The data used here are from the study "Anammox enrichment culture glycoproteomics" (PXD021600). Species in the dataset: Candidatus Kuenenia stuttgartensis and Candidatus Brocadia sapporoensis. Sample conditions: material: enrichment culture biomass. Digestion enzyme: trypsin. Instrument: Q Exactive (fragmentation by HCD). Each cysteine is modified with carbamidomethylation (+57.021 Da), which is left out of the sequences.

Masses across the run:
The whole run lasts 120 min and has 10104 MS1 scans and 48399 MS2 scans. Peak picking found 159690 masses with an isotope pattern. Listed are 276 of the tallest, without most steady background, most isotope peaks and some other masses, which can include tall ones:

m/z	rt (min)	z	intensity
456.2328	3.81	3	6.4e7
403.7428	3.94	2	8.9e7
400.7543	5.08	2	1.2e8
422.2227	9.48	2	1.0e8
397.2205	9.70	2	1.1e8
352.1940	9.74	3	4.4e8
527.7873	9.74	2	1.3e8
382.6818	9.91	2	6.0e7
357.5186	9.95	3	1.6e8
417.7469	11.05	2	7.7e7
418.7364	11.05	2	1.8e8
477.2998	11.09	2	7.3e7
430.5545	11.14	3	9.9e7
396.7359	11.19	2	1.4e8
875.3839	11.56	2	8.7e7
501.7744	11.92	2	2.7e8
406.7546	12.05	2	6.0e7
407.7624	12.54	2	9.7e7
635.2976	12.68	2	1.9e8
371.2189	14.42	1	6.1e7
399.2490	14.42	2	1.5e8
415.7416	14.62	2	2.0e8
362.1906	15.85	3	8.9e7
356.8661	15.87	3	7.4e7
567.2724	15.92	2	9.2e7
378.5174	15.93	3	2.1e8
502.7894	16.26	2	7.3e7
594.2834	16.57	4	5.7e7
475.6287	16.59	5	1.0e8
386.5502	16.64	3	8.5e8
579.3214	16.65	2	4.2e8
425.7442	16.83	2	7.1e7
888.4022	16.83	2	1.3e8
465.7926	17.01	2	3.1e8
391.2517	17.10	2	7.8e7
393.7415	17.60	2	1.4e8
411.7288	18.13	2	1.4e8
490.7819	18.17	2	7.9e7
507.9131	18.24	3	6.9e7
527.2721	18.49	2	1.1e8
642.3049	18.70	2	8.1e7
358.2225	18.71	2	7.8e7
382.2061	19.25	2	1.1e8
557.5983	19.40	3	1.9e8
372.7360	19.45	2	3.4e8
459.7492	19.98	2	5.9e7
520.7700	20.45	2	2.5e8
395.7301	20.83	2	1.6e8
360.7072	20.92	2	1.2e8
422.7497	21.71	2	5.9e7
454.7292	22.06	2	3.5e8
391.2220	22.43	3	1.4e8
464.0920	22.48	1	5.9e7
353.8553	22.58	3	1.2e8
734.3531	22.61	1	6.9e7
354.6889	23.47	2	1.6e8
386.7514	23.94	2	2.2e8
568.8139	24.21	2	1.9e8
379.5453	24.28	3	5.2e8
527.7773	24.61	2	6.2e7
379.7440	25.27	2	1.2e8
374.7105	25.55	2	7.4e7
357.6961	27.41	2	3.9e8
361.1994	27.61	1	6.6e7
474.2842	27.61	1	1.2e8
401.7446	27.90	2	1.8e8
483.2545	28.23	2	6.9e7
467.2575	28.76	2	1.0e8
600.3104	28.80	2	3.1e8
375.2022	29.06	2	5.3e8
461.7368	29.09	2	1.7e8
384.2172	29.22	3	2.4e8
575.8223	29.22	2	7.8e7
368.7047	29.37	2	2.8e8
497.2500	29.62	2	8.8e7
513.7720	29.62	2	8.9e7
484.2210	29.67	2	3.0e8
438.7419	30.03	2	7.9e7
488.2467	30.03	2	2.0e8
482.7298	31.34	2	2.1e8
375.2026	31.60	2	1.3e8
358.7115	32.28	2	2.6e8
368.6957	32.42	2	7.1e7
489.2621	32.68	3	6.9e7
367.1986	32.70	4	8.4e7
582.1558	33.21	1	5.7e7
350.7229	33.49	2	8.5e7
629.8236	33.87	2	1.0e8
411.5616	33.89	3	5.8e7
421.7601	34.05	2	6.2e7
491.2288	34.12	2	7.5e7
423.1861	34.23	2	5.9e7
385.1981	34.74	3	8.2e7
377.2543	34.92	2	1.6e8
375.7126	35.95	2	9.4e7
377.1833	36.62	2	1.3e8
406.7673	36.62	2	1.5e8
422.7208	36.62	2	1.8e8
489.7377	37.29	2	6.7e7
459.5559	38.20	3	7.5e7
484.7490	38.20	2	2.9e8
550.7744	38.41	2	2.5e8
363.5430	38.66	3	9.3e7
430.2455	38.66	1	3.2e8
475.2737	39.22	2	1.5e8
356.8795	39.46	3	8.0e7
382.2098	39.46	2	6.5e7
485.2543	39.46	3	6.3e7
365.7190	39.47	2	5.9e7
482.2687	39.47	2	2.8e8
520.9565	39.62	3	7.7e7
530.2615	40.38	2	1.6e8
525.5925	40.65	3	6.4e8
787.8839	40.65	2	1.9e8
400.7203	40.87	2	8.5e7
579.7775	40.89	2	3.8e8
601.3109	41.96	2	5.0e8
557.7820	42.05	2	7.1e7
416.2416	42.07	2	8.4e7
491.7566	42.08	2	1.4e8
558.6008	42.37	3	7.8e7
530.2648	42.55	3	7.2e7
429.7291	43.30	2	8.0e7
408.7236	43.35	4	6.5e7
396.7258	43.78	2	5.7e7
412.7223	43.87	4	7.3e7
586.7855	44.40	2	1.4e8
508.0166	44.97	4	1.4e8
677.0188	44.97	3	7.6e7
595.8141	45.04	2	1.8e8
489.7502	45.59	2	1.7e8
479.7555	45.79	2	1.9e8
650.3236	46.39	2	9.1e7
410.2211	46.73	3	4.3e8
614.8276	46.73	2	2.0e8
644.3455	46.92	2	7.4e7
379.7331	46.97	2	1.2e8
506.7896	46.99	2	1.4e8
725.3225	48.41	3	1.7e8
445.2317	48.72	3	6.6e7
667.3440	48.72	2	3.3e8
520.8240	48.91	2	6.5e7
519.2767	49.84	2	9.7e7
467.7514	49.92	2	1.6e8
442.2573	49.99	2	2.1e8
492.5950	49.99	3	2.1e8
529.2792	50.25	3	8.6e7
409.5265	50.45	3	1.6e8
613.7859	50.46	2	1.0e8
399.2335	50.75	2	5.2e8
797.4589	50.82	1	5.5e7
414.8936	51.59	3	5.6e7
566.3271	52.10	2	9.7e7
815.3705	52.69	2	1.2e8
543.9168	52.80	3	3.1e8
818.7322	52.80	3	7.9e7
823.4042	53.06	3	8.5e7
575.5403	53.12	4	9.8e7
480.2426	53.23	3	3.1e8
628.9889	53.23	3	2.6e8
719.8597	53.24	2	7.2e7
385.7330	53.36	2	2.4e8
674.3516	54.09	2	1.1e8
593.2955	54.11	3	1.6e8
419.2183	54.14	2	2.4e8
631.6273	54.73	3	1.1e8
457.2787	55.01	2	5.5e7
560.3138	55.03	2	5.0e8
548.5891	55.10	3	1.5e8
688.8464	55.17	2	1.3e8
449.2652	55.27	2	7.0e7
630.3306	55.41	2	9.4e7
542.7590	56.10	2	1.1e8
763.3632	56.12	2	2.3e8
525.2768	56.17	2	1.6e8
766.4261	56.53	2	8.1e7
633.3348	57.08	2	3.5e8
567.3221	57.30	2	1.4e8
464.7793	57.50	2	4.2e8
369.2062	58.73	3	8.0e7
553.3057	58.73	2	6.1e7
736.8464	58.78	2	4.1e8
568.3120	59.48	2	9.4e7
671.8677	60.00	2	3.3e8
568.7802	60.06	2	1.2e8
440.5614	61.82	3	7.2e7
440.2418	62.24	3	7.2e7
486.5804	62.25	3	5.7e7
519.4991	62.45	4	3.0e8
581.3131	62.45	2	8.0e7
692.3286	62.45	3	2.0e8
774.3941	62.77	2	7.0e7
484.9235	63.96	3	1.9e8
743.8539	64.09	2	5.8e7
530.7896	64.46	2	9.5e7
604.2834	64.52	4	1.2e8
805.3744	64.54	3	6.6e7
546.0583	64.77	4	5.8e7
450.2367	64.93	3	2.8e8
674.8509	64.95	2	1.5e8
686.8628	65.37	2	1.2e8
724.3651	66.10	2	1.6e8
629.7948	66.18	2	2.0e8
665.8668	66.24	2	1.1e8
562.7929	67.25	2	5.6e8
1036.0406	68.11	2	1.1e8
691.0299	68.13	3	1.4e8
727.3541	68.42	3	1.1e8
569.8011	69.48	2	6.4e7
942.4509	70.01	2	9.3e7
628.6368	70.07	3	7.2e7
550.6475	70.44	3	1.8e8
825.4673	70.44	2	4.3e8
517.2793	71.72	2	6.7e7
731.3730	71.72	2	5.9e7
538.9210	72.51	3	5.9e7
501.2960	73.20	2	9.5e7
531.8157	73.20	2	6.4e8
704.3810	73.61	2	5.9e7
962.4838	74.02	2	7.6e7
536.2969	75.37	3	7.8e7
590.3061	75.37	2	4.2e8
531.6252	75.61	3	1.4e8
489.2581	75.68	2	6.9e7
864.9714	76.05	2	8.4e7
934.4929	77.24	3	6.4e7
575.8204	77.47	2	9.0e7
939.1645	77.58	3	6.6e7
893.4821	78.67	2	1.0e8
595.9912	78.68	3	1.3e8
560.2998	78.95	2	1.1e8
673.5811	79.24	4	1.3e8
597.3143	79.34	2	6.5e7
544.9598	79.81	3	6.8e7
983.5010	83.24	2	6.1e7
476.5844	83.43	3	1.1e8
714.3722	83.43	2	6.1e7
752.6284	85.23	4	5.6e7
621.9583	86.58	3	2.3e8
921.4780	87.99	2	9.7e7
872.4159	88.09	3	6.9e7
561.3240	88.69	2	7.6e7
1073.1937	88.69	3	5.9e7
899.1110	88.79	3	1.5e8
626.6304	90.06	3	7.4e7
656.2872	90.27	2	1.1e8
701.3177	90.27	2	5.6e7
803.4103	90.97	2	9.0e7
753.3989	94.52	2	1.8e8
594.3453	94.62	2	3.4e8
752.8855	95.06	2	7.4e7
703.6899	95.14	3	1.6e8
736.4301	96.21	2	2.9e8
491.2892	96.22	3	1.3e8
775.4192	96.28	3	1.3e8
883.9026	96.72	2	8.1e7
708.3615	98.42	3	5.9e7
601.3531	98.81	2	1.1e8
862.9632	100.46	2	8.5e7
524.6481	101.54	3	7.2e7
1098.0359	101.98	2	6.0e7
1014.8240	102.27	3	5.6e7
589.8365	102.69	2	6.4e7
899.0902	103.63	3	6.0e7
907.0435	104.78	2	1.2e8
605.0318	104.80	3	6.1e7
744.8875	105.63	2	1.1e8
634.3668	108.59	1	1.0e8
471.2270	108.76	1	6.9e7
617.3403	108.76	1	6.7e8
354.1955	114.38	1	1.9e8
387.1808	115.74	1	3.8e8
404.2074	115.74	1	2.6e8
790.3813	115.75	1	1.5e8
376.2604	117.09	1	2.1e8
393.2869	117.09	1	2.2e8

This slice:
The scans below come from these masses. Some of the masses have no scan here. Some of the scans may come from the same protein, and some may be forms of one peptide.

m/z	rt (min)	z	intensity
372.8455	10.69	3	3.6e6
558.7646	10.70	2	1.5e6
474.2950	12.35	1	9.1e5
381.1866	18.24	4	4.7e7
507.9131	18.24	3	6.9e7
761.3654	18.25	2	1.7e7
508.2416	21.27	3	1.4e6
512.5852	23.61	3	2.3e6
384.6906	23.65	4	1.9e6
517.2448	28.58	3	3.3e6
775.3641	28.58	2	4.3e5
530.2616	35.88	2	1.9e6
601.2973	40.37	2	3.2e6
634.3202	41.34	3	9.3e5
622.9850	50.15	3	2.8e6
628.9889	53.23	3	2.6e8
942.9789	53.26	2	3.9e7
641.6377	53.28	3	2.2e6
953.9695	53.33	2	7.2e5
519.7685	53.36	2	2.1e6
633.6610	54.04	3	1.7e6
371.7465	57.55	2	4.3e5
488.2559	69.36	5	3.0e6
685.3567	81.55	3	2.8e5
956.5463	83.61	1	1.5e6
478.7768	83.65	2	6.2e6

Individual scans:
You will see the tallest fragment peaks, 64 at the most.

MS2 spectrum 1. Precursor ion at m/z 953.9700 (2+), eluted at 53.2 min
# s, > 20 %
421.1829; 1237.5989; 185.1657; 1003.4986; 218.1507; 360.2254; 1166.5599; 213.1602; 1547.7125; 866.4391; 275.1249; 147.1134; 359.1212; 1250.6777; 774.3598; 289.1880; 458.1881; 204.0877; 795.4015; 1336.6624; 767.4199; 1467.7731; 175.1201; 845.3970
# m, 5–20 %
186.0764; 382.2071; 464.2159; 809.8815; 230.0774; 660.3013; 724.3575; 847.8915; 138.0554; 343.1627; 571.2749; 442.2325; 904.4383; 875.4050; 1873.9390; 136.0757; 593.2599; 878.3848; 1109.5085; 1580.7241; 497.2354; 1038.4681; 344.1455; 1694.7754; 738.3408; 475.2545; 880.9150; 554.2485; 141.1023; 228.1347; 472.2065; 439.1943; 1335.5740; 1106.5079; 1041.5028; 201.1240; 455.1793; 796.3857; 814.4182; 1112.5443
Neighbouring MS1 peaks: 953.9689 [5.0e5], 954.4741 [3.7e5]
Fragment matches: 136.0757 [imm. Y], 147.1134 [y1], 185.1657 [a2], 201.1240 [y2-NH3], 213.1602 [b2], 218.1507 [y2], 228.1347 [int(LN)], 230.0774 [int(ND)], 289.1880 [y3], 343.1627 [int(LND)], 344.1455 [int(DEV)], 359.1212 [int(NDE)], 360.2254 [y4], 442.2325 [b4], 458.1881 [int(NDEV)], 472.2065 [int(LNDE)], 497.2354 [y5], 554.2485 [b5-NH3], 571.2749 [b5], 724.3575 [y7], 774.3598 [b14++], 795.4015 [y8], 809.8815 [b15++], 845.3970 [b16++], 847.8915 [y16++], 866.4391 [y9], 880.9150 [b17++], 904.4383 [b8], 1003.4986 [y10], 1041.5028 [b9], 1112.5443 [b10], 1166.5599 [y11], 1237.5989 [y12], 1336.6624 [y13], 1547.7125 [b14], 1580.7241 [y15], 1694.7754 [y16]
Putative IDs:
1. VLNDEVAYHAANIDAAAK, carrying a sodium ion in place of a proton (+21.982 Da) at an undetermined site, 90%
Source protein: Small soluble cyt c (naxL, Q1Q7P4, Kuenenia stuttgartiensis)

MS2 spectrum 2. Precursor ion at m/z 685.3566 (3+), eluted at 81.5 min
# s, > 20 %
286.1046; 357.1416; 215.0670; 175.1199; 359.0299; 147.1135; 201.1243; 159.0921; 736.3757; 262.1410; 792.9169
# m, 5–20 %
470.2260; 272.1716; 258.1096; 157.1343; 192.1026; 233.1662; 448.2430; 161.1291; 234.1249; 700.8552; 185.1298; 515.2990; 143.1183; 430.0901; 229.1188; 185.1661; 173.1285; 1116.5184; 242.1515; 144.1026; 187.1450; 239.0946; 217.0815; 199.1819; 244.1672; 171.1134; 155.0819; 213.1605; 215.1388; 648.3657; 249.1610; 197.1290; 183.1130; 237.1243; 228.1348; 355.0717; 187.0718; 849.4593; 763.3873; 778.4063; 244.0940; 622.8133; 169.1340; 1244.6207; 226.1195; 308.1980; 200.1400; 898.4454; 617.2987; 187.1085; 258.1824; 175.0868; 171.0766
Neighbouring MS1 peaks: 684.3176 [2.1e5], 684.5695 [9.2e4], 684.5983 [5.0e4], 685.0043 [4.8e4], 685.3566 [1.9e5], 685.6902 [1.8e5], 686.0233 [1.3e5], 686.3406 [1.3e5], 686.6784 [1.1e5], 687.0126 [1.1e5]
Fragment matches: 147.1135 [y1], 157.1343 [int(AI-CO)], 173.1285 [int(SI-CO)], 183.1130 [int(SI-H2O)], 185.1298 [int(AI)], 187.0718 [a2], 187.1085 [int(SV)], 201.1243 [int(SI)], 215.0670 [b2], 217.0815 [int(ES)], 228.1348 [int(AGV)], 242.1515 [int(LAG)], 258.1096 [a3], 262.1410 [y2], 286.1046 [b3], 357.1416 [b4], 448.2430 [y4], 470.2260 [b5], 622.8133 [y11++], 700.8552 [y13++], 736.3757 [y14++], 763.3873 [y7], 792.9169 [y15++], 849.4593 [y16++], 1116.5184 [y10], 1244.6207 [y11]
Putative IDs:
1. [Formyl]-DAAAILAGVKESHDSISVDK, 85%
Source protein: Small soluble cyt c (naxL, Q1Q7P4, Kuenenia stuttgartiensis)

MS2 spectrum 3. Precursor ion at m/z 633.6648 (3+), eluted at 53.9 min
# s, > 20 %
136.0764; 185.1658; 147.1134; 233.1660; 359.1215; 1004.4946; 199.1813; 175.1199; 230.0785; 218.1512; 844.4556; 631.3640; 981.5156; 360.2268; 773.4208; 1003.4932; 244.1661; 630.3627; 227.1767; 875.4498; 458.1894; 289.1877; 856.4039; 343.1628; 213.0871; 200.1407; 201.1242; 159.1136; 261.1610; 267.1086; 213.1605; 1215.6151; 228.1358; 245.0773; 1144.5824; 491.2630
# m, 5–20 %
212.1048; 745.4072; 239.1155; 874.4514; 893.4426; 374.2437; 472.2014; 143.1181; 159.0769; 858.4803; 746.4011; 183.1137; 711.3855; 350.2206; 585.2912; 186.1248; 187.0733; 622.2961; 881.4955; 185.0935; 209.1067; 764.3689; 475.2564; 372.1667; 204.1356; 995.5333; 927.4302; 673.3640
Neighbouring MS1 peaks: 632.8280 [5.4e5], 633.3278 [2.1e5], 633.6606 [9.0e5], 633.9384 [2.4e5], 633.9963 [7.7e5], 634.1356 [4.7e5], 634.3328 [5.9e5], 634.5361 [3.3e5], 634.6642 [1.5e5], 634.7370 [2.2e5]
Fragment matches: nothing assigned
Putative IDs: no confident match

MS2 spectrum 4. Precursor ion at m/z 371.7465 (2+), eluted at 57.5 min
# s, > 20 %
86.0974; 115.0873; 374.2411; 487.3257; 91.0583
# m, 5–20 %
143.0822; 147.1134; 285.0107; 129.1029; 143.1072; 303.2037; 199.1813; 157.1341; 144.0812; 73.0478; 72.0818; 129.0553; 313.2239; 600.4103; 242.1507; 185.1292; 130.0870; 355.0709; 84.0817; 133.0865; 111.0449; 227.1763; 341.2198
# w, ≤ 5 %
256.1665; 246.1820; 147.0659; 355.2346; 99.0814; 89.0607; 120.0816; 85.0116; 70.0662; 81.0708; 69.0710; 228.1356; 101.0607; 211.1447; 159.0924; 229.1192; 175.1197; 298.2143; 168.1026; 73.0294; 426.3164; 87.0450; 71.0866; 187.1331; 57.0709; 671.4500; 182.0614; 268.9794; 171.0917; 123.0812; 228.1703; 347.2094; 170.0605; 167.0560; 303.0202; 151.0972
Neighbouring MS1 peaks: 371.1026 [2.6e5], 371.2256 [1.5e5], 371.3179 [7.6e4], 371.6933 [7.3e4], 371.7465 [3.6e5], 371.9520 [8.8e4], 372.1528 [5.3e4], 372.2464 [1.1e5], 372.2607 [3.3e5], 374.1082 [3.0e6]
Fragment matches: 72.0818 [imm. V], 84.0817 [imm. K-NH3], 86.0974 [imm. L/I], 115.0873 [a2], 129.1029 [y1-H2O], 130.0870 [y1-NH3], 143.0822 [b2], 147.1134 [y1], 157.1341 [int(AI-CO)], 185.1292 [int(AI)], 199.1813 [int(IL-CO)], 227.1763 [int(IL)], 228.1356 [int(AGV)], 228.1703 [a3], 242.1507 [int(LAG)], 246.1820 [y2], 256.1665 [b3], 298.2143 [int(AIL)], 303.2037 [y3], 341.2198 [int(LAGV)], 355.2346 [int(ILAG)], 374.2411 [y4], 487.3257 [y5], 600.4103 [y6], 671.4500 [y7]
Putative IDs:
1. AAILAGVK, 99%
Source protein: Small soluble cyt c (naxL, Q1Q7P4, Kuenenia stuttgartiensis)

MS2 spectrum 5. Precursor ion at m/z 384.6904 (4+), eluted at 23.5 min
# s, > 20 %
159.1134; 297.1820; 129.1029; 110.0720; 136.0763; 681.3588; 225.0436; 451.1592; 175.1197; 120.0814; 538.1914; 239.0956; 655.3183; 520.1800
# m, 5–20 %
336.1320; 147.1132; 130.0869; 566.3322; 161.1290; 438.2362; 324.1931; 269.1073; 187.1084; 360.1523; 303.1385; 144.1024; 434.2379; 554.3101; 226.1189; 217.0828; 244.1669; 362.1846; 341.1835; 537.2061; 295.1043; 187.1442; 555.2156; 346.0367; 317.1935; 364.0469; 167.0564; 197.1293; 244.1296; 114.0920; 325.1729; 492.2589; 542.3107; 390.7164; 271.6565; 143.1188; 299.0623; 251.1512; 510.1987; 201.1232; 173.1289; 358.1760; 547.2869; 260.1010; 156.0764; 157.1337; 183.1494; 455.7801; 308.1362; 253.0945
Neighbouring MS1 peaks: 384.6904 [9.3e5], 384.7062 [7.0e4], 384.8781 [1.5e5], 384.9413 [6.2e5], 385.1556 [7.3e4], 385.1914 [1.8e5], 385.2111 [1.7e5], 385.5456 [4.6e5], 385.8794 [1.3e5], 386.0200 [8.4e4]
Fragment matches: nothing assigned
Putative IDs: unidentified

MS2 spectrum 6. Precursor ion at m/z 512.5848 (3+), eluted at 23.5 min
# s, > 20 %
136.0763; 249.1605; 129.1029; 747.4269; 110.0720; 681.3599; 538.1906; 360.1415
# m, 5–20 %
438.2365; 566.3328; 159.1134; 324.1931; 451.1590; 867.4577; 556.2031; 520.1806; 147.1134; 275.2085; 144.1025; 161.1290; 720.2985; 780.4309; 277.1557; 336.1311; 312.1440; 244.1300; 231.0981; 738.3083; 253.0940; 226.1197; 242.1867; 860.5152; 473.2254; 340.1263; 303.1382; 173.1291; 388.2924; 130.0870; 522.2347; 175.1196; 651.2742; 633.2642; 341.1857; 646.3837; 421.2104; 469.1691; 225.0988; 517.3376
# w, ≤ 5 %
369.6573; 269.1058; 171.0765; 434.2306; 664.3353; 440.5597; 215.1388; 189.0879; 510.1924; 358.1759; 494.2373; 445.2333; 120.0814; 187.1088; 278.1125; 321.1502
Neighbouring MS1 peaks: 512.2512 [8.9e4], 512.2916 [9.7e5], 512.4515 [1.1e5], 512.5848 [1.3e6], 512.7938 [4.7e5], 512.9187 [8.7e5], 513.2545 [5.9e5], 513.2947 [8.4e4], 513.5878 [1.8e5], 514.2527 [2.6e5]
Fragment matches: nothing assigned
Putative IDs: no peptide assigned

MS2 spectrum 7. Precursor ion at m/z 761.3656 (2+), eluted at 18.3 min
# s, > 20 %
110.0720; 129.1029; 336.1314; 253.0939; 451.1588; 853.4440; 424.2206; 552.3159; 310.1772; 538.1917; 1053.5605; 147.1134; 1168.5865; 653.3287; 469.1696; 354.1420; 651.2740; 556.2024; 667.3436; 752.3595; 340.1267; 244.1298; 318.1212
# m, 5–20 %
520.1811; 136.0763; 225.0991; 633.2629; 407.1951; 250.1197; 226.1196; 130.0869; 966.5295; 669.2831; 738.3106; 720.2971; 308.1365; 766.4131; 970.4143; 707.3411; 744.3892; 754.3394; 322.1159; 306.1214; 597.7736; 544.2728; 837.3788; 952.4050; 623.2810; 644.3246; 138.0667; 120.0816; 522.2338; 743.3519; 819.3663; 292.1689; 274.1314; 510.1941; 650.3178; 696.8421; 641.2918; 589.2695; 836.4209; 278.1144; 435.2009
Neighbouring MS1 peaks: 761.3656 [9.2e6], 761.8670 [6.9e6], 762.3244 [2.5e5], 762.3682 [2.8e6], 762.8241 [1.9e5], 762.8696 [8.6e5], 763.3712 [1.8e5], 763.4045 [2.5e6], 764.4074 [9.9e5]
Fragment matches: 110.0720 [imm. H], 129.1029 [y1-H2O], 130.0869 [y1-NH3], 136.0763 [imm. Y], 147.1134 [y1], 225.0991 [int(SH)], 244.1298 [int(DK)], 250.1197 [int(NY-CO)], 253.0939 [int(HD)], 278.1144 [int(NY)], 292.1689 [y2-H2O], 310.1772 [y2], 322.1159 [int(SHD-H2O)], 336.1314 [b3-H2O], 340.1267 [int(SHD)], 354.1420 [b3], 407.1951 [y3-NH3], 424.2206 [y3], 451.1588 [b4-H2O], 469.1696 [b4], 538.1917 [b5-H2O], 552.3159 [y4], 556.2024 [b5], 597.7736 [b11-H2O++], 641.2918 [a6], 644.3246 [y11-H2O++], 650.3178 [y5-NH3], 651.2740 [b6-H2O], 653.3287 [y11++], 667.3436 [y5], 669.2831 [b6], 696.8421 [y12++], 738.3106 [b7-H2O], 752.3595 [prec-H2O++], 766.4131 [y6], 836.4209 [y7-NH3], 837.3788 [b8-H2O], 853.4440 [y7], 952.4050 [b9-H2O], 966.5295 [y8], 970.4143 [b9], 1053.5605 [y9], 1168.5865 [y10]
Putative IDs:
1. ESHDSISVDKNYK, 99%
Source protein: Small soluble cyt c (naxL, Q1Q7P4, Kuenenia stuttgartiensis)

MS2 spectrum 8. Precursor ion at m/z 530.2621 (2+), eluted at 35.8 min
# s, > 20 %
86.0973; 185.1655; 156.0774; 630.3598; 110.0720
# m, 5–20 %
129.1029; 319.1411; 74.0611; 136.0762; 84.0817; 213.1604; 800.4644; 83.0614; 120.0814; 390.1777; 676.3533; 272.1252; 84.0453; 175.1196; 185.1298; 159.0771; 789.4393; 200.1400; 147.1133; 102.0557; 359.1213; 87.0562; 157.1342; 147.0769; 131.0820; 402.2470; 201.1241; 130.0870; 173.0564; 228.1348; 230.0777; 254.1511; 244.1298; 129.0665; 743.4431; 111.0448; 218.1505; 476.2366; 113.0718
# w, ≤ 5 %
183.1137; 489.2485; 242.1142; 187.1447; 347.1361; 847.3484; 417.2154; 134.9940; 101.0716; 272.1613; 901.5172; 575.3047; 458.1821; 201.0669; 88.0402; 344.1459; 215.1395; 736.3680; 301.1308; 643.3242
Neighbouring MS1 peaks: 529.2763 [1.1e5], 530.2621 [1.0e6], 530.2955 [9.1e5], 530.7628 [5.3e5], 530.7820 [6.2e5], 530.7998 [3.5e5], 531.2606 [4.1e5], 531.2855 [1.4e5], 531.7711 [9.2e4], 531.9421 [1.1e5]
Against scan 1, the neutral mass is about 847.42 Da lighter. Recurring here: scan 1's b2. Shifted by that mass: that scan's y10 to 156.0774 (y1 here), y11 to 319.1411 (y2 here), y12 to 390.1777 (y3 here), y13 to 489.2485 (y4 here).
Fragment matches: 84.0453 [imm. E-H2O], 86.0973 [imm. L/I], 87.0562 [imm. N], 88.0402 [imm. D], 102.0557 [imm. E], 110.0720 [imm. H], 136.0762 [imm. Y], 156.0774 [y1], 185.1655 [a2], 200.1400 [int(LN-CO)], 213.1604 [b2], 228.1348 [int(LN)], 230.0777 [int(ND)], 301.1308 [y2-H2O], 319.1411 [y2], 344.1459 [int(DEV)], 359.1213 [int(NDE)], 390.1777 [y3], 489.2485 [y4]
Putative IDs:
1. VLNDEVAYH, 99%
Source protein: Small soluble cyt c (naxL, Q1Q7P4, Kuenenia stuttgartiensis)

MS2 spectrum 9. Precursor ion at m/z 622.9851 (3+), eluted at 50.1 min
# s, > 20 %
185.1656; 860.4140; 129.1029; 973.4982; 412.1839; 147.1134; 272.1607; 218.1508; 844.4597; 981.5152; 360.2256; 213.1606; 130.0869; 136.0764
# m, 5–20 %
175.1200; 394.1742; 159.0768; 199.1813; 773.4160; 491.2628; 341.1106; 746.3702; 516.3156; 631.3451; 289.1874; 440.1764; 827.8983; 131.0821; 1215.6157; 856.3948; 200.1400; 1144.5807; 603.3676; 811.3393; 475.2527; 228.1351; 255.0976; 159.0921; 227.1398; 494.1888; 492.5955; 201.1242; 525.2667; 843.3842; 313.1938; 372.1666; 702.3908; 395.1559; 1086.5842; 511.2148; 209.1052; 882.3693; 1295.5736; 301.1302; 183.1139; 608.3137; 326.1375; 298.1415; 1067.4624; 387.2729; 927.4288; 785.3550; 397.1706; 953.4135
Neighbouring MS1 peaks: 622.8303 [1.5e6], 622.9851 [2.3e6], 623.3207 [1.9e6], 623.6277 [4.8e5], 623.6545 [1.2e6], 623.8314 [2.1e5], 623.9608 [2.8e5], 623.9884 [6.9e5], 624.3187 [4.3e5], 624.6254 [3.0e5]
Compared with scan 1, the neutral mass is about 39.99 Da lighter. Recurring here: that scan's b2, y1, y2, y3 and y4. Moved by the same mass, divided by the ion's charge: scan 1's y16++ to 827.8983.
Fragment matches: 129.1029 [y1-H2O], 130.0869 [y1-NH3], 136.0764 [imm. Y], 147.1134 [y1], 185.1656 [a2], 200.1400 [y2-H2O], 201.1242 [y2-NH3], 209.1052 [int(HA)], 213.1606 [b2], 218.1508 [y2], 228.1351 [int(LN)], 272.1607 [y3-NH3], 289.1874 [y3], 301.1302 [int(YH)], 326.1375 [int(D[Dehydrated]EV)], 341.1106 [int(ND[Dehydrated]E)], 360.2256 [y4], 372.1666 [int(AYH)], 397.1706 [int(D[Dehydrated]EVA)], 440.1764 [int(ND[Dehydrated]EV)], 475.2527 [y5], 491.2628 [y10++], 608.3137 [y12++], 773.4160 [y8], 827.8983 [y16++], 844.4597 [y9], 981.5152 [y10], 1144.5807 [y11], 1215.6157 [y12]
Putative IDs:
1. VLND[Dehydrated]EVAYHAANIDAAAK, 70%
2. VLNDE[Dehydrated]VAYHAANIDAAAK, 15%
The peaks do not settle the modification site.
Source protein: Small soluble cyt c (naxL, Q1Q7P4, Kuenenia stuttgartiensis)

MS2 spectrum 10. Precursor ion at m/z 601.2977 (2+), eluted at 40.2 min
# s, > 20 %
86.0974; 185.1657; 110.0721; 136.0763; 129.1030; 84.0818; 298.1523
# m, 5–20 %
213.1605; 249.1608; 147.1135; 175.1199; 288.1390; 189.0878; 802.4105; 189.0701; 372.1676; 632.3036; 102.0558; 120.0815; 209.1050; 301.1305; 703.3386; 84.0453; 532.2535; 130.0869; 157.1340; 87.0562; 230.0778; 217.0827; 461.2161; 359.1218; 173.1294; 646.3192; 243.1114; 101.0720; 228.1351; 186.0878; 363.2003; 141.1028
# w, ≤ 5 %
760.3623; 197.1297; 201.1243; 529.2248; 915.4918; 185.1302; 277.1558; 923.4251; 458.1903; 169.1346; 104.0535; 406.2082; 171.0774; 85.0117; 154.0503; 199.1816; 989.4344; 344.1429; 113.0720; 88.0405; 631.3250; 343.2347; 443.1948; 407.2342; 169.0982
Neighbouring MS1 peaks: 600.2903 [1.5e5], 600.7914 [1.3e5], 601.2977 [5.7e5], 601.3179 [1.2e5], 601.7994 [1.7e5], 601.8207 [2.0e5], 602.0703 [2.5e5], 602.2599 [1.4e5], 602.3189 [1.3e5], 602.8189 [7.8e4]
Relative to scan 8, this peptide measures about 142.07 Da heavier. Shared peaks include scan 8's b2. Moved by the same mass: scan 8's y1 to 298.1523 (y3 here), y2 to 461.2161 (y4 here), y3 to 532.2535 (y5 here), y4 to 631.3250 (y6 here).
Fragment matches: 84.0453 [imm. E-H2O], 86.0974 [imm. L/I], 87.0562 [imm. N], 88.0405 [imm. D], 102.0558 [imm. E], 110.0721 [imm. H], 136.0763 [imm. Y], 185.1657 [a2], 209.1050 [int(HA)], 213.1605 [b2], 228.1351 [int(LN)], 230.0778 [int(ND)], 298.1523 [y3], 301.1305 [int(YH)], 359.1218 [int(NDE)], 372.1676 [int(AYH)], 458.1903 [int(NDEV)], 461.2161 [y4], 532.2535 [y5], 631.3250 [y6], 760.3623 [y7], 989.4344 [y9]
Putative IDs:
1. VLNDEVAYHAA, 85%
Source protein: Small soluble cyt c (naxL, Q1Q7P4, Kuenenia stuttgartiensis)

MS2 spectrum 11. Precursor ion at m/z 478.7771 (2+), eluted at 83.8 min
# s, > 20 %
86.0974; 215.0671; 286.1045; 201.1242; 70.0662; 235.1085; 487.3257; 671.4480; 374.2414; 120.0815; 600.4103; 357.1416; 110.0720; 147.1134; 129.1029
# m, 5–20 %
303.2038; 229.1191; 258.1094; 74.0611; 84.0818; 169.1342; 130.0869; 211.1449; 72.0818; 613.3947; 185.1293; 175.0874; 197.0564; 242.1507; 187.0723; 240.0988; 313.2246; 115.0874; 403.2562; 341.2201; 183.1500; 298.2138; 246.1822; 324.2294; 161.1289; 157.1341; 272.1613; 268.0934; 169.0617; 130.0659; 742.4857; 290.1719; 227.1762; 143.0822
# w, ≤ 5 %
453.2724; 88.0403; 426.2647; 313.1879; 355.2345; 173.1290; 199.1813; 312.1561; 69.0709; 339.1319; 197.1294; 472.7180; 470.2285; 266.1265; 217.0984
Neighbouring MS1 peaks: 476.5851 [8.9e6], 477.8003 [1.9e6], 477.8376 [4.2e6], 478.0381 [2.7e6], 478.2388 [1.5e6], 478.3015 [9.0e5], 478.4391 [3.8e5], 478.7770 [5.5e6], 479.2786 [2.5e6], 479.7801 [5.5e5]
Relative to scan 2, this peptide measures about 1097.51 Da lighter. Shared peaks include scan 2's b2, b3, b4, b5 and y1.
Fragment matches: 72.0818 [imm. V], 84.0818 [imm. K-NH3], 86.0974 [imm. L/I], 88.0403 [imm. D], 115.0874 [int(AA-CO)], 129.1029 [y1-H2O], 130.0869 [y1-NH3], 143.0822 [int(AA)], 147.1134 [y1], 157.1341 [int(AI-CO)], 185.1293 [int(AI)], 187.0723 [a2], 197.0564 [b2-H2O], 199.1813 [int(IL-CO)], 215.0671 [b2], 227.1762 [int(IL)], 242.1507 [int(LAG)], 246.1822 [y2], 258.1094 [a3], 268.0934 [b3-H2O], 286.1045 [b3], 298.2138 [int(AIL)], 303.2038 [y3], 339.1319 [b4-H2O], 341.2201 [int(LAGV)], 355.2345 [int(ILAG)], 357.1416 [b4], 374.2414 [y4], 470.2285 [b5], 487.3257 [y5], 600.4103 [y6], 671.4480 [y7], 742.4857 [y8]
Putative IDs:
1. [Formyl]-DAAAILAGVK, 80%
Source protein: Small soluble cyt c (naxL, Q1Q7P4, Kuenenia stuttgartiensis), if the peptide is right

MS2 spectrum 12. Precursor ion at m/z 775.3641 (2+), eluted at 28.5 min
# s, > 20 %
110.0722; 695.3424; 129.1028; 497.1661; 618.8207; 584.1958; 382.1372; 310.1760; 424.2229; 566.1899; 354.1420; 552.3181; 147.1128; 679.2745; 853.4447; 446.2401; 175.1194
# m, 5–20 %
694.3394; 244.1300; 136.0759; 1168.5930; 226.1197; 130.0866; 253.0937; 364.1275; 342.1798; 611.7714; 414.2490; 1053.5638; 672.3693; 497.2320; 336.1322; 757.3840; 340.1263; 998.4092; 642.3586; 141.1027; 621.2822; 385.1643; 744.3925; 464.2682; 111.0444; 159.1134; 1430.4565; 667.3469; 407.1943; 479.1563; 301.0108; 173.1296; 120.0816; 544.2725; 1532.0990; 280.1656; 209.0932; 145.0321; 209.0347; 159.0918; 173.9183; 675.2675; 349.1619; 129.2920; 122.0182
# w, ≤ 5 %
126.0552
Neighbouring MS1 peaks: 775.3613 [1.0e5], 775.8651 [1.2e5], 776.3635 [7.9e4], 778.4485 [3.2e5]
Compared with scan 7, this peptide measures about 28.00 Da heavier. Recurring here: scan 7's y1, y2, y3, y4, y5, y7, y9 and y10. Moved by the same mass: that scan's b3 to 382.1372, b4 to 497.1661, b5 to 584.1958, b9 to 998.4092.
Fragment matches: 110.0722 [imm. H], 129.1028 [y1-H2O], 130.0866 [y1-NH3], 136.0759 [imm. Y], 147.1128 [y1], 244.1300 [int(DK)], 253.0937 [int(HD)], 310.1760 [y2], 340.1263 [int(SHD)], 354.1420 [a3], 364.1275 [b3-H2O], 382.1372 [b3], 407.1943 [y3-NH3], 424.2229 [y3], 479.1563 [b4-H2O], 497.1661 [b4], 552.3181 [y4], 566.1899 [b5-H2O], 584.1958 [b5], 611.7714 [b11-H2O++], 667.3469 [y5], 679.2745 [b6-H2O], 853.4447 [y7], 998.4092 [b9], 1053.5638 [y9], 1168.5930 [y10]
Putative IDs:
1. [Formyl]-ESHDSISVDKNYK, 85%
Source protein: Small soluble cyt c (naxL, Q1Q7P4, Kuenenia stuttgartiensis)

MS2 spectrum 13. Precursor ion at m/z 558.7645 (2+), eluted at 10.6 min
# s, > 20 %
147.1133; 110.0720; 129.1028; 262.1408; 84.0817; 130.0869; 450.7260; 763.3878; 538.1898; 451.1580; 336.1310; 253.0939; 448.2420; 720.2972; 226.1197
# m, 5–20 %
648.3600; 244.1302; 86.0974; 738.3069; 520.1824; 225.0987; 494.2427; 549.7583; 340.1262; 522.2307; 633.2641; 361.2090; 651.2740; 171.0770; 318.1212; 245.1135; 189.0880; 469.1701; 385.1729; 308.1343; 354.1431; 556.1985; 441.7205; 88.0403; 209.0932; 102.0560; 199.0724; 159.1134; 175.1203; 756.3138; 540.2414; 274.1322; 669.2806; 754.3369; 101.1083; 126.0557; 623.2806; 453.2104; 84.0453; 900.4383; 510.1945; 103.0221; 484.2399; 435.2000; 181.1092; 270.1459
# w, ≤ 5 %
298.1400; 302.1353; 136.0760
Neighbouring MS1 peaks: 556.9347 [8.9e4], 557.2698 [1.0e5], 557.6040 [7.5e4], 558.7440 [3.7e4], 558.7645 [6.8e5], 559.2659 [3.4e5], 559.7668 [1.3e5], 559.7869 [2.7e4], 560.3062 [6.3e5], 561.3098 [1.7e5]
Compared with scan 7, this peptide measures about 405.20 Da lighter. Shared peaks include scan 7's b3, b4, b5, b6 and y1. Moved by the same mass: scan 7's y5 to 262.1408 (y2 here), y6 to 361.2090 (y3 here), y7 to 448.2420 (y4 here), y9 to 648.3600 (y6 here), y10 to 763.3878 (y7 here).
Fragment matches: 84.0453 [imm. E-H2O], 84.0817 [imm. K-NH3], 86.0974 [imm. L/I], 88.0403 [imm. D], 101.1083 [imm. K], 102.0560 [a1], 110.0720 [imm. H], 129.1028 [y1-H2O], 130.0869 [y1-NH3], 147.1133 [y1], 189.0880 [a2], 199.0724 [b2-H2O], 225.0987 [int(SH)], 244.1302 [y2-H2O], 245.1135 [y2-NH3], 253.0939 [int(HD)], 262.1408 [y2], 302.1353 [int(SVD)], 336.1310 [b3-H2O], 340.1262 [int(SHD)], 354.1431 [b3], 361.2090 [y3], 441.7205 [y8-H2O++], 448.2420 [y4], 450.7260 [y8++], 451.1580 [b4-H2O], 453.2104 [int(HDSI)], 469.1701 [b4], 494.2427 [y9++], 538.1898 [b5-H2O], 549.7583 [prec-H2O++], 556.1985 [b5], 648.3600 [y6], 651.2740 [b6-H2O], 669.2806 [b6], 738.3069 [b7-H2O], 756.3138 [b7], 763.3878 [y7], 900.4383 [y8]
Putative IDs:
1. ESHDSISVDK, 99%
Source protein: Small soluble cyt c (naxL, Q1Q7P4, Kuenenia stuttgartiensis)

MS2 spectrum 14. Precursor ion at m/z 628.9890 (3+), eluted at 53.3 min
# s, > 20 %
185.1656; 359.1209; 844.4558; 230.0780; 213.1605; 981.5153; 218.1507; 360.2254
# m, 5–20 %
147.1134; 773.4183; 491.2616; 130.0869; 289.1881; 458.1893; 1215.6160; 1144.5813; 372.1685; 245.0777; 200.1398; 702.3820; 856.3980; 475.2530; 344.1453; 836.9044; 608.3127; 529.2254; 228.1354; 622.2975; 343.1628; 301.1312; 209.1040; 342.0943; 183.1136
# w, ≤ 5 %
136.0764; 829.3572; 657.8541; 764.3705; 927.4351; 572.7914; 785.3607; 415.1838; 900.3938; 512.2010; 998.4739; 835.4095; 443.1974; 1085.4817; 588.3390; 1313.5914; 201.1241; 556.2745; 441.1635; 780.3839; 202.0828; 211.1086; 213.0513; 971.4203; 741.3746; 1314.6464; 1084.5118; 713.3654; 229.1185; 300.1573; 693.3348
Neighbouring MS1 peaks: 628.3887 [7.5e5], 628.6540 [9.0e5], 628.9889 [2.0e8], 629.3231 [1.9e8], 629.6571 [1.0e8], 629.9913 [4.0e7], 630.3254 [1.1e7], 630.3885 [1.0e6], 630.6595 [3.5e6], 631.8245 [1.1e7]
Relative to scan 1, this peptide measures about 21.98 Da lighter. Shared peaks include scan 1's b2, y1, y2, y3 and y4. Moved by the same mass: scan 1's y5 to 475.2530, y7 to 702.3820, y8 to 773.4183, y9 to 844.4558, y10 to 981.5153.
Fragment matches: 130.0869 [y1-NH3], 136.0764 [imm. Y], 147.1134 [y1], 185.1656 [a2], 200.1398 [y2-H2O], 201.1241 [y2-NH3], 202.0828 [int(ND-CO)], 209.1040 [int(HA)], 211.1086 [int(EV-H2O)], 213.1605 [b2], 218.1507 [y2], 228.1354 [int(LN)], 229.1185 [int(EV)], 230.0780 [int(ND)], 245.0777 [int(DE)], 289.1881 [y3], 300.1573 [int(EVA)], 301.1312 [int(YH)], 343.1628 [int(LND)], 344.1453 [int(DEV)], 359.1209 [int(NDE)], 360.2254 [y4], 372.1685 [int(AYH)], 415.1838 [int(DEVA)], 458.1893 [int(NDEV)], 475.2530 [y5], 491.2616 [y10++], 572.7914 [y11++], 588.3390 [y6], 608.3127 [y12++], 702.3820 [y7], 713.3654 [y14-H2O++], 741.3746 [b7], 773.4183 [y8], 836.9044 [y16++], 844.4558 [y9], 981.5153 [y10], 1144.5813 [y11], 1215.6160 [y12]
Putative IDs:
1. VLNDEVAYHAANIDAAAK, 99%
Source protein: Small soluble cyt c (naxL, Q1Q7P4, Kuenenia stuttgartiensis)

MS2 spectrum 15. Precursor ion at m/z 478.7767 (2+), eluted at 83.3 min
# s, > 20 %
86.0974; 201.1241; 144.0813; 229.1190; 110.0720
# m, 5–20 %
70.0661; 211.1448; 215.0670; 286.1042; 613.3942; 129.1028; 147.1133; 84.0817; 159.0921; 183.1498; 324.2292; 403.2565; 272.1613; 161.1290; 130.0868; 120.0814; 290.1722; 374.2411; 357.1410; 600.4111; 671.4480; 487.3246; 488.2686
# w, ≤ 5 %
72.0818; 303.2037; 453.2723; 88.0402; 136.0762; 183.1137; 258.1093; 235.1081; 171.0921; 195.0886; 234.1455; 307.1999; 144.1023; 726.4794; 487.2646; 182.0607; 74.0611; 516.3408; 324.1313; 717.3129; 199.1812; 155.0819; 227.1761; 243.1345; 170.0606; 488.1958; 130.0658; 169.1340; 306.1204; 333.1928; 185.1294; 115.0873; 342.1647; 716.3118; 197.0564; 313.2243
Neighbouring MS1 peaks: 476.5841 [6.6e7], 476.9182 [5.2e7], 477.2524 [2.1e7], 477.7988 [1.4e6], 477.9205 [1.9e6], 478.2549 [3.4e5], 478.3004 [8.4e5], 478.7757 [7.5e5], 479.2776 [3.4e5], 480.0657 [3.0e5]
Against scan 2, the neutral mass is about 1097.51 Da lighter. The peaks in common include that scan's b2, b3, b4 and y1.
Fragment matches: 72.0818 [imm. V], 84.0817 [imm. K-NH3], 86.0974 [imm. L/I], 88.0402 [imm. D], 129.1028 [y1-H2O], 130.0868 [y1-NH3], 147.1133 [y1], 197.0564 [b2-H2O], 215.0670 [b2], 258.1093 [a3], 286.1042 [b3], 303.2037 [y3], 357.1410 [b4], 374.2411 [y4], 487.3246 [y5], 600.4111 [y6], 671.4480 [y7]
Putative IDs:
1. [Formyl]-DAAAILAGVK, 85%
Source protein: Small soluble cyt c (naxL, Q1Q7P4, Kuenenia stuttgartiensis)

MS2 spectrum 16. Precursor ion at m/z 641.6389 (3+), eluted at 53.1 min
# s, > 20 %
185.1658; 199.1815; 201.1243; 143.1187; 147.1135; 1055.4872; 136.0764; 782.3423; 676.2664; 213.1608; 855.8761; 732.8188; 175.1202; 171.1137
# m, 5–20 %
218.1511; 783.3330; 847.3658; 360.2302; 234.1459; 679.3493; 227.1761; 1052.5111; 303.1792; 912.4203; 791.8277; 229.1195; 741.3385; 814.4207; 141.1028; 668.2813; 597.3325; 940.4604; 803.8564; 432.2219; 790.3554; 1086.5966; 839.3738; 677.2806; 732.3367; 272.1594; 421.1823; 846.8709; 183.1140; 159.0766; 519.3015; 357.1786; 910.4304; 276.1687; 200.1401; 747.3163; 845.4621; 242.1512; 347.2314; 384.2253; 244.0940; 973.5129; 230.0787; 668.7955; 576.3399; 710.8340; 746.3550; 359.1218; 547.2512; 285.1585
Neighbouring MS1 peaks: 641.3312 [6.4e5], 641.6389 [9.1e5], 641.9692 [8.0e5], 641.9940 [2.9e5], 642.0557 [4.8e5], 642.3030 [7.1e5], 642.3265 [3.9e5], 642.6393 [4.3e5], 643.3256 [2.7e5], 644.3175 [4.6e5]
Fragment matches: 136.0764 [imm. Y], 147.1135 [y1], 185.1658 [a2], 200.1401 [y2-H2O], 201.1243 [y2-NH3], 213.1608 [b2], 218.1511 [y2], 272.1594 [y3-NH3], 359.1218 [int(NDE)], 360.2302 [y4], 732.3367 [y14-H2O++], 741.3385 [y14++], 782.3423 [b14++], 846.8709 [y16-H2O++], 847.3658 [y16-NH3++], 855.8761 [y16++], 912.4203 [y17++]
Putative IDs:
1. VLNDEVAYHAANIDAAAK with a calcium ion in place of two protons (+37.947 Da) (unlocalised), 40%
Source protein: Small soluble cyt c (naxL, Q1Q7P4, Kuenenia stuttgartiensis), if the peptide is right

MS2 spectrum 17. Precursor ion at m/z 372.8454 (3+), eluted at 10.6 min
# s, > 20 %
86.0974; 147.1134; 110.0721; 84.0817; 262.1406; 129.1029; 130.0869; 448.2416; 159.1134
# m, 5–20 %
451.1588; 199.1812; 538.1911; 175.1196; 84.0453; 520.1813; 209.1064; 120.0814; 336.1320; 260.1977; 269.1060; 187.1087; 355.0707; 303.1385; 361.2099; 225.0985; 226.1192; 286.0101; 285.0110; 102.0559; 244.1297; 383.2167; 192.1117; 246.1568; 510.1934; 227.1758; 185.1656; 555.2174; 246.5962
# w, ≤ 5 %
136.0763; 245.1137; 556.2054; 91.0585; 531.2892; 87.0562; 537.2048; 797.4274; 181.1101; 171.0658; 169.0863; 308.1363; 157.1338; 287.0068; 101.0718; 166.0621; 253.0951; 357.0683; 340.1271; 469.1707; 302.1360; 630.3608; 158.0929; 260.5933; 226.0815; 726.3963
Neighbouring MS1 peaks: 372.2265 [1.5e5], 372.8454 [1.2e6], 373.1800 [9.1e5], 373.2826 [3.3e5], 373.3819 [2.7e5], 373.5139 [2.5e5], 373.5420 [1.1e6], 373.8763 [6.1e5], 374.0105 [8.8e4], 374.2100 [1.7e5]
The same neutral mass as scan 13, at another charge and at about the same time. Recurring here: that scan's b4, b5, y1, y2, y3 and y4.
Fragment matches: 84.0453 [imm. E-H2O], 84.0817 [imm. K-NH3], 86.0974 [imm. L/I], 102.0559 [a1], 110.0721 [imm. H], 129.1029 [y1-H2O], 130.0869 [y1-NH3], 147.1134 [y1], 159.1134 [int(SV-CO)], 181.1101 [y3++], 187.1087 [int(SV)], 225.0985 [int(SH)], 226.0815 [b4-H2O++], 244.1297 [y2-H2O], 245.1137 [y2-NH3], 253.0951 [int(HD)], 262.1406 [y2], 302.1360 [int(SVD)], 336.1320 [b3-H2O], 340.1271 [int(SHD)], 361.2099 [y3], 448.2416 [y4], 451.1588 [b4-H2O], 469.1707 [b4], 538.1911 [b5-H2O], 556.2054 [b5]
Putative IDs:
1. ESHDSISVDK, 99%
Source protein: Small soluble cyt c (naxL, Q1Q7P4, Kuenenia stuttgartiensis)

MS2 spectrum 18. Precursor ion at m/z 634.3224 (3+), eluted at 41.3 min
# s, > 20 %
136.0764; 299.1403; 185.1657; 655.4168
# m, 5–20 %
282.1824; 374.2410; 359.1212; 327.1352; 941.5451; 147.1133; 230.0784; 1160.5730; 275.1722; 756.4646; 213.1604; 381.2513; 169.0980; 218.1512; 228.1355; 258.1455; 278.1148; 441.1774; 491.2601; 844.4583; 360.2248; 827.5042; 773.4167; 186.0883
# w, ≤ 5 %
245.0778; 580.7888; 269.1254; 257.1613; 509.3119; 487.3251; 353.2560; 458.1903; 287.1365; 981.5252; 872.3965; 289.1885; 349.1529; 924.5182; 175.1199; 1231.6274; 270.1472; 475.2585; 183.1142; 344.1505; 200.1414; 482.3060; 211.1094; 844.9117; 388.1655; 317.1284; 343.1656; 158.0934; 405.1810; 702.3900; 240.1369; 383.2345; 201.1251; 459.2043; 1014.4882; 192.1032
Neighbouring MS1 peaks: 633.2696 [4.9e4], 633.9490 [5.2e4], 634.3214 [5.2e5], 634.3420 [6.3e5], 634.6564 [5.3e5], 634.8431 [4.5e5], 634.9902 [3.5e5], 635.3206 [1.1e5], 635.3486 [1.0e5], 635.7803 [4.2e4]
Fragment matches: nothing assigned
Putative IDs: none found

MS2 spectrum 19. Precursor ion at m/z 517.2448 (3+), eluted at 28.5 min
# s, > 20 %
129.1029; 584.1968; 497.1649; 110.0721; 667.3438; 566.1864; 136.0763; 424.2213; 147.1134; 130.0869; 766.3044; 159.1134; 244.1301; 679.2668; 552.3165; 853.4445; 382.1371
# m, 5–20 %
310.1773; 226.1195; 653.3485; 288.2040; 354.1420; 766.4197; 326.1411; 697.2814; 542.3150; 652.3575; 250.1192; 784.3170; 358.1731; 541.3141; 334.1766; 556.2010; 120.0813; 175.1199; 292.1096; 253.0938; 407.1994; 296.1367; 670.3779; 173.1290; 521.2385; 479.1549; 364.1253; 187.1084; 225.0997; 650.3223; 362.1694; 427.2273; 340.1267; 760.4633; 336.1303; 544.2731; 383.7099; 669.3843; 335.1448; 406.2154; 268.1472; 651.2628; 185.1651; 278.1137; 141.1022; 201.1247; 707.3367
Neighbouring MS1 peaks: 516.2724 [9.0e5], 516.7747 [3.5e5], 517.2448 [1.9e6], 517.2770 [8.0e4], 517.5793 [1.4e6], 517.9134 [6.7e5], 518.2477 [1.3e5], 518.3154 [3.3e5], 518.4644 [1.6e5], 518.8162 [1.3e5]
Same neutral mass as scan 12, in a different charge state and at about the same time. The peaks in common include scan 12's b4, b5, y1, y2, y3, y4, y5 and y7.
Fragment matches: 110.0721 [imm. H], 129.1029 [y1-H2O], 130.0869 [y1-NH3], 136.0763 [imm. Y], 147.1134 [y1], 159.1134 [int(SV-CO)], 173.1290 [int(SI-CO)], 187.1084 [int(SV)], 201.1247 [int(SI)], 225.0997 [int(SH)], 244.1301 [int(DK)], 250.1192 [int(NY-CO)], 253.0938 [int(HD)], 268.1472 [y4-NH3++], 278.1137 [int(NY)], 310.1773 [y2], 334.1766 [y5++], 340.1267 [int(SHD)], 354.1420 [a3], 358.1731 [int(DKN)], 364.1253 [b3-H2O], 382.1371 [b3], 383.7099 [y6++], 424.2213 [y3], 427.2273 [y7++], 479.1549 [b4-H2O], 497.1649 [b4], 521.2385 [int(DKNY)], 552.3165 [y4], 556.2010 [a5], 566.1864 [b5-H2O], 584.1968 [b5], 650.3223 [y5-NH3], 667.3438 [y5], 679.2668 [b6-H2O], 697.2814 [b6], 766.3044 [b7-H2O], 766.4197 [y6], 784.3170 [b7], 853.4445 [y7]
Putative IDs:
1. [Formyl]-ESHDSISVDKNYK, 90%
Source protein: Small soluble cyt c (naxL, Q1Q7P4, Kuenenia stuttgartiensis)

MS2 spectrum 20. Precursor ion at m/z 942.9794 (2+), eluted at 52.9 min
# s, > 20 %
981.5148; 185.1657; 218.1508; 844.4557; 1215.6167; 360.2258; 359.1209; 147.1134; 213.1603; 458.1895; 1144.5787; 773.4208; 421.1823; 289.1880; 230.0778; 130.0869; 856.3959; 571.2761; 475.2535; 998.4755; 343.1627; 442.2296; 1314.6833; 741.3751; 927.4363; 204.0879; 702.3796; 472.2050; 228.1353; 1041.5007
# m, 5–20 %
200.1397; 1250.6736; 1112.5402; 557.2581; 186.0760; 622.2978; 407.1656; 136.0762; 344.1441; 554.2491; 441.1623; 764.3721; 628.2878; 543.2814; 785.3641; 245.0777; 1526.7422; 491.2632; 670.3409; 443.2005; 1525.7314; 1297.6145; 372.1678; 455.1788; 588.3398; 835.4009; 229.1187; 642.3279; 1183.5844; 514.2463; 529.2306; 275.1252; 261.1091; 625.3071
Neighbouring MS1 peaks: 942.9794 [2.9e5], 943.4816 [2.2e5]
The same neutral mass as scan 14, in a different charge state and at about the same time. The peaks in common include scan 14's y6, y7, y8, y9, y10, y10++, y11 and y12.
Fragment matches: 130.0869 [y1-NH3], 136.0762 [imm. Y], 147.1134 [y1], 185.1657 [a2], 200.1397 [y2-H2O], 213.1603 [b2], 218.1508 [y2], 228.1353 [int(LN)], 229.1187 [int(EV)], 230.0778 [int(ND)], 245.0777 [int(DE)], 289.1880 [y3], 343.1627 [int(LND)], 344.1441 [int(DEV)], 359.1209 [int(NDE)], 360.2258 [y4], 372.1678 [int(AYH)], 442.2296 [b4], 458.1895 [int(NDEV)], 472.2050 [int(LNDE)], 475.2535 [y5], 491.2632 [y10++], 543.2814 [a5], 554.2491 [b5-NH3], 571.2761 [b5], 588.3398 [y6], 670.3409 [b6], 702.3796 [y7], 741.3751 [b7], 773.4208 [y8], 844.4557 [y9], 981.5148 [y10], 1041.5007 [b9], 1112.5402 [b10], 1144.5787 [y11], 1183.5844 [b11], 1215.6167 [y12], 1297.6145 [b12], 1314.6833 [y13], 1525.7314 [b14], 1526.7422 [b14 iso1]
Putative IDs:
1. VLNDEVAYHAANIDAAAK, 99%
Source protein: Small soluble cyt c (naxL, Q1Q7P4, Kuenenia stuttgartiensis)

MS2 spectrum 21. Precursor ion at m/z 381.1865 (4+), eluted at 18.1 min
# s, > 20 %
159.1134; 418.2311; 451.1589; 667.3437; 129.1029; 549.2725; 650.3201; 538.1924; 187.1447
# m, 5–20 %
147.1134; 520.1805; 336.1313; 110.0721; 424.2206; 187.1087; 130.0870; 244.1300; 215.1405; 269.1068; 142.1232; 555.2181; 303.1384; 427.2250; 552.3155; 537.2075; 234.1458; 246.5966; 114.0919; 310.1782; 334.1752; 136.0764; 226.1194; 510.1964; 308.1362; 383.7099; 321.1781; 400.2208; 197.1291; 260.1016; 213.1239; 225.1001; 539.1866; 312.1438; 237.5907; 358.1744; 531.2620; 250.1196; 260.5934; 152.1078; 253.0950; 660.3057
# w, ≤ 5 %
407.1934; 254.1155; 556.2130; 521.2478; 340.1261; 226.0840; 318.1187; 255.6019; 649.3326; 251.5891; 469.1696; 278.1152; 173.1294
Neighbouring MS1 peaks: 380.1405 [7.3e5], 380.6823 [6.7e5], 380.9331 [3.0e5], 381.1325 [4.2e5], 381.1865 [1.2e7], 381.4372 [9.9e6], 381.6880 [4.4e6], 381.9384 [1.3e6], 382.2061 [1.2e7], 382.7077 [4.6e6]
Same neutral mass as scan 7, in a different charge state and at about the same time. The peaks in common include scan 7's b4, y1, y2, y3, y4 and y5.
Fragment matches: 110.0721 [imm. H], 129.1029 [y1-H2O], 130.0870 [y1-NH3], 136.0764 [imm. Y], 147.1134 [y1], 226.0840 [b4-H2O++], 310.1782 [y2], 334.1752 [y5++], 336.1313 [b3-H2O], 340.1261 [int(SHD)], 358.1744 [int(DKN)], 383.7099 [y6++], 407.1934 [y3-NH3], 424.2206 [y3], 427.2250 [y7++], 451.1589 [b4-H2O], 469.1696 [b4], 538.1924 [b5-H2O], 552.3155 [y4], 649.3326 [y5-H2O], 650.3201 [y5-NH3], 667.3437 [y5]
Putative IDs:
1. ESHDSISVDKNYK, 99%
Source protein: Small soluble cyt c (naxL, Q1Q7P4, Kuenenia stuttgartiensis)

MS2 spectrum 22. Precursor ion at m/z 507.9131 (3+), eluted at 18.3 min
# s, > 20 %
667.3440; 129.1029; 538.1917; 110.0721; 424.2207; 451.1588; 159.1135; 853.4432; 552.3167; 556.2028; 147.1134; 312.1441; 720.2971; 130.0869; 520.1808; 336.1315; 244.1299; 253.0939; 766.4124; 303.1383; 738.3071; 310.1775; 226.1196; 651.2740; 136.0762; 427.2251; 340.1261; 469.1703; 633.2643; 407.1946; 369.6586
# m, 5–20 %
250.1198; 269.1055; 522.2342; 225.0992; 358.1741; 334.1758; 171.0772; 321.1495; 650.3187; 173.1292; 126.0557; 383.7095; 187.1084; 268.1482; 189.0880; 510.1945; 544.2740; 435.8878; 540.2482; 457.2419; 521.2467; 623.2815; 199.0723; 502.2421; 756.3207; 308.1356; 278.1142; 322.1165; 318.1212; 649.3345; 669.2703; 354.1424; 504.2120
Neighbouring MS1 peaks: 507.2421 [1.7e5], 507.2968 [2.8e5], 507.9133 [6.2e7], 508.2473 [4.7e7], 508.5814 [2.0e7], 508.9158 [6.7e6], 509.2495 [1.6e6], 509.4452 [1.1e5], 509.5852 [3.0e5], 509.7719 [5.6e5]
The same neutral mass as scan 21, in a different charge state and at about the same time. Recurring here: that scan's y1, y2, y3, y4, y5, y5++, y6++ and y7++.
Fragment matches: 110.0721 [imm. H], 129.1029 [y1-H2O], 130.0869 [y1-NH3], 136.0762 [imm. Y], 147.1134 [y1], 159.1135 [int(SV-CO)], 187.1084 [int(SV)], 189.0880 [a2], 199.0723 [b2-H2O], 225.0992 [int(SH)], 244.1299 [int(DK)], 250.1198 [int(NY-CO)], 253.0939 [int(HD)], 268.1482 [y4-NH3++], 278.1142 [int(NY)], 310.1775 [y2], 322.1165 [int(SHD-H2O)], 334.1758 [y5++], 336.1315 [b3-H2O], 340.1261 [int(SHD)], 354.1424 [b3], 358.1741 [int(DKN)], 369.6586 [b7-H2O++], 383.7095 [y6++], 407.1946 [y3-NH3], 424.2207 [y3], 427.2251 [y7++], 435.8878 [y11+++], 451.1588 [b4-H2O], 457.2419 [int(VDKN)], 469.1703 [b4], 502.2421 [prec-NH3+++], 538.1917 [b5-H2O], 552.3167 [y4], 556.2028 [b5], 649.3345 [y5-H2O], 650.3187 [y5-NH3], 651.2740 [b6-H2O], 667.3440 [y5], 738.3071 [b7-H2O], 756.3207 [b7], 766.4124 [y6], 853.4432 [y7]
Putative IDs:
1. ESHDSISVDKNYK, 99%
Source protein: Small soluble cyt c (naxL, Q1Q7P4, Kuenenia stuttgartiensis)

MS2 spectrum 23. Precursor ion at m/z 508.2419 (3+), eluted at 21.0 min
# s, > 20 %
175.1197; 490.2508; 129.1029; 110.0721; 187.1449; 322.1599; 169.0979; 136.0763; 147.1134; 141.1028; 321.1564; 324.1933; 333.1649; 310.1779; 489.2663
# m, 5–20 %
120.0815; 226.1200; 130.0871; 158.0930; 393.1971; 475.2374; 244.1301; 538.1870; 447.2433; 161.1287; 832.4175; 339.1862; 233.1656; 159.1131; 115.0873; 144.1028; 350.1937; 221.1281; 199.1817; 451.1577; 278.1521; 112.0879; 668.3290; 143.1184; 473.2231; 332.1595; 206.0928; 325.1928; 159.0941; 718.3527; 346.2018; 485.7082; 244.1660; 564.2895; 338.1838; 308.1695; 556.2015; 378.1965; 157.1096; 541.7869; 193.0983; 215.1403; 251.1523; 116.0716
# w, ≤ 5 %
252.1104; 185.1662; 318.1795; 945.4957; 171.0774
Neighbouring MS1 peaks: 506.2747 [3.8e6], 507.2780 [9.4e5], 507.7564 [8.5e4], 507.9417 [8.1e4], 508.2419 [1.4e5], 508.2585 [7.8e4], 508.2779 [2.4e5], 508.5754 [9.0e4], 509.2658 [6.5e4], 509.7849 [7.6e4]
Relative to scan 22, the neutral mass is about 0.99 Da heavier. Shared peaks include that scan's b5, y1 and y2. Moved by the same mass: scan 22's y5 to 668.3290.
Fragment matches: 110.0721 [imm. H], 129.1029 [y1-H2O], 130.0871 [y1-NH3], 136.0763 [imm. Y], 147.1134 [y1], 310.1779 [y2], 451.1577 [b4-H2O], 485.7082 [b9++], 538.1870 [b5-H2O], 556.2015 [b5], 668.3290 [y5]
Putative IDs:
1. ESHDSISVDKN[Deamidated]YK, 80%
Source protein: Small soluble cyt c (naxL, Q1Q7P4, Kuenenia stuttgartiensis), if the peptide is right

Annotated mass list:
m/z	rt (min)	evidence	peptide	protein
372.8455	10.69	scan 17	ESHDSISVDK	naxL
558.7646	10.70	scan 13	ESHDSISVDK	naxL
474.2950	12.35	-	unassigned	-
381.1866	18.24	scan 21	ESHDSISVDKNYK	naxL
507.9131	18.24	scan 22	ESHDSISVDKNYK	naxL
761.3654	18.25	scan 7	ESHDSISVDKNYK	naxL
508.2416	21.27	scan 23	ESHDSISVDKN[Deamidated]YK (uncertain)	naxL, if the peptide is right
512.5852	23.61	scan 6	unassigned	-
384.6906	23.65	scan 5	unassigned	-
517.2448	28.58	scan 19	[Formyl]-ESHDSISVDKNYK	naxL
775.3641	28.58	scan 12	[Formyl]-ESHDSISVDKNYK	naxL
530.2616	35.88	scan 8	VLNDEVAYH	naxL
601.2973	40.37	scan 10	VLNDEVAYHAA	naxL
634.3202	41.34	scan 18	unassigned	-
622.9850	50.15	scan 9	VLND[Dehydrated]EVAYHAANIDAAAK (site uncertain)	naxL
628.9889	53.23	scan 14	VLNDEVAYHAANIDAAAK	naxL
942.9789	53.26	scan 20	VLNDEVAYHAANIDAAAK	naxL
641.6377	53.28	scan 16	VLNDEVAYHAANIDAAAK + a calcium ion in place of two protons (+37.947 Da) (site open) (only a guess)	naxL, if the peptide is right
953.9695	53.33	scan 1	VLNDEVAYHAANIDAAAK and a sodium ion in place of a proton (+21.982 Da), position not fixed by the fragments	naxL
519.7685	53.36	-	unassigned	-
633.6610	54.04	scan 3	unassigned	-
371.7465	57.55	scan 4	AAILAGVK	naxL
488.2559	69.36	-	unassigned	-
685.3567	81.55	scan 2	[Formyl]-DAAAILAGVKESHDSISVDK	naxL
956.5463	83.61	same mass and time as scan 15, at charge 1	[Formyl]-DAAAILAGVK	naxL
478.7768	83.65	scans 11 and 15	[Formyl]-DAAAILAGVK	naxL

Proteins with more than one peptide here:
- Scans 1, 2, 4, 7, 8, 9, 10, 12, 13, 14, 15, 17, 19, 20, 21 and 22: 8 peptides of Small soluble cyt c (naxL, Q1Q7P4, Kuenenia stuttgartiensis). These scans cover residues 62-102 of its 135 residues. Scans 11, 16 and 23 may belong here too.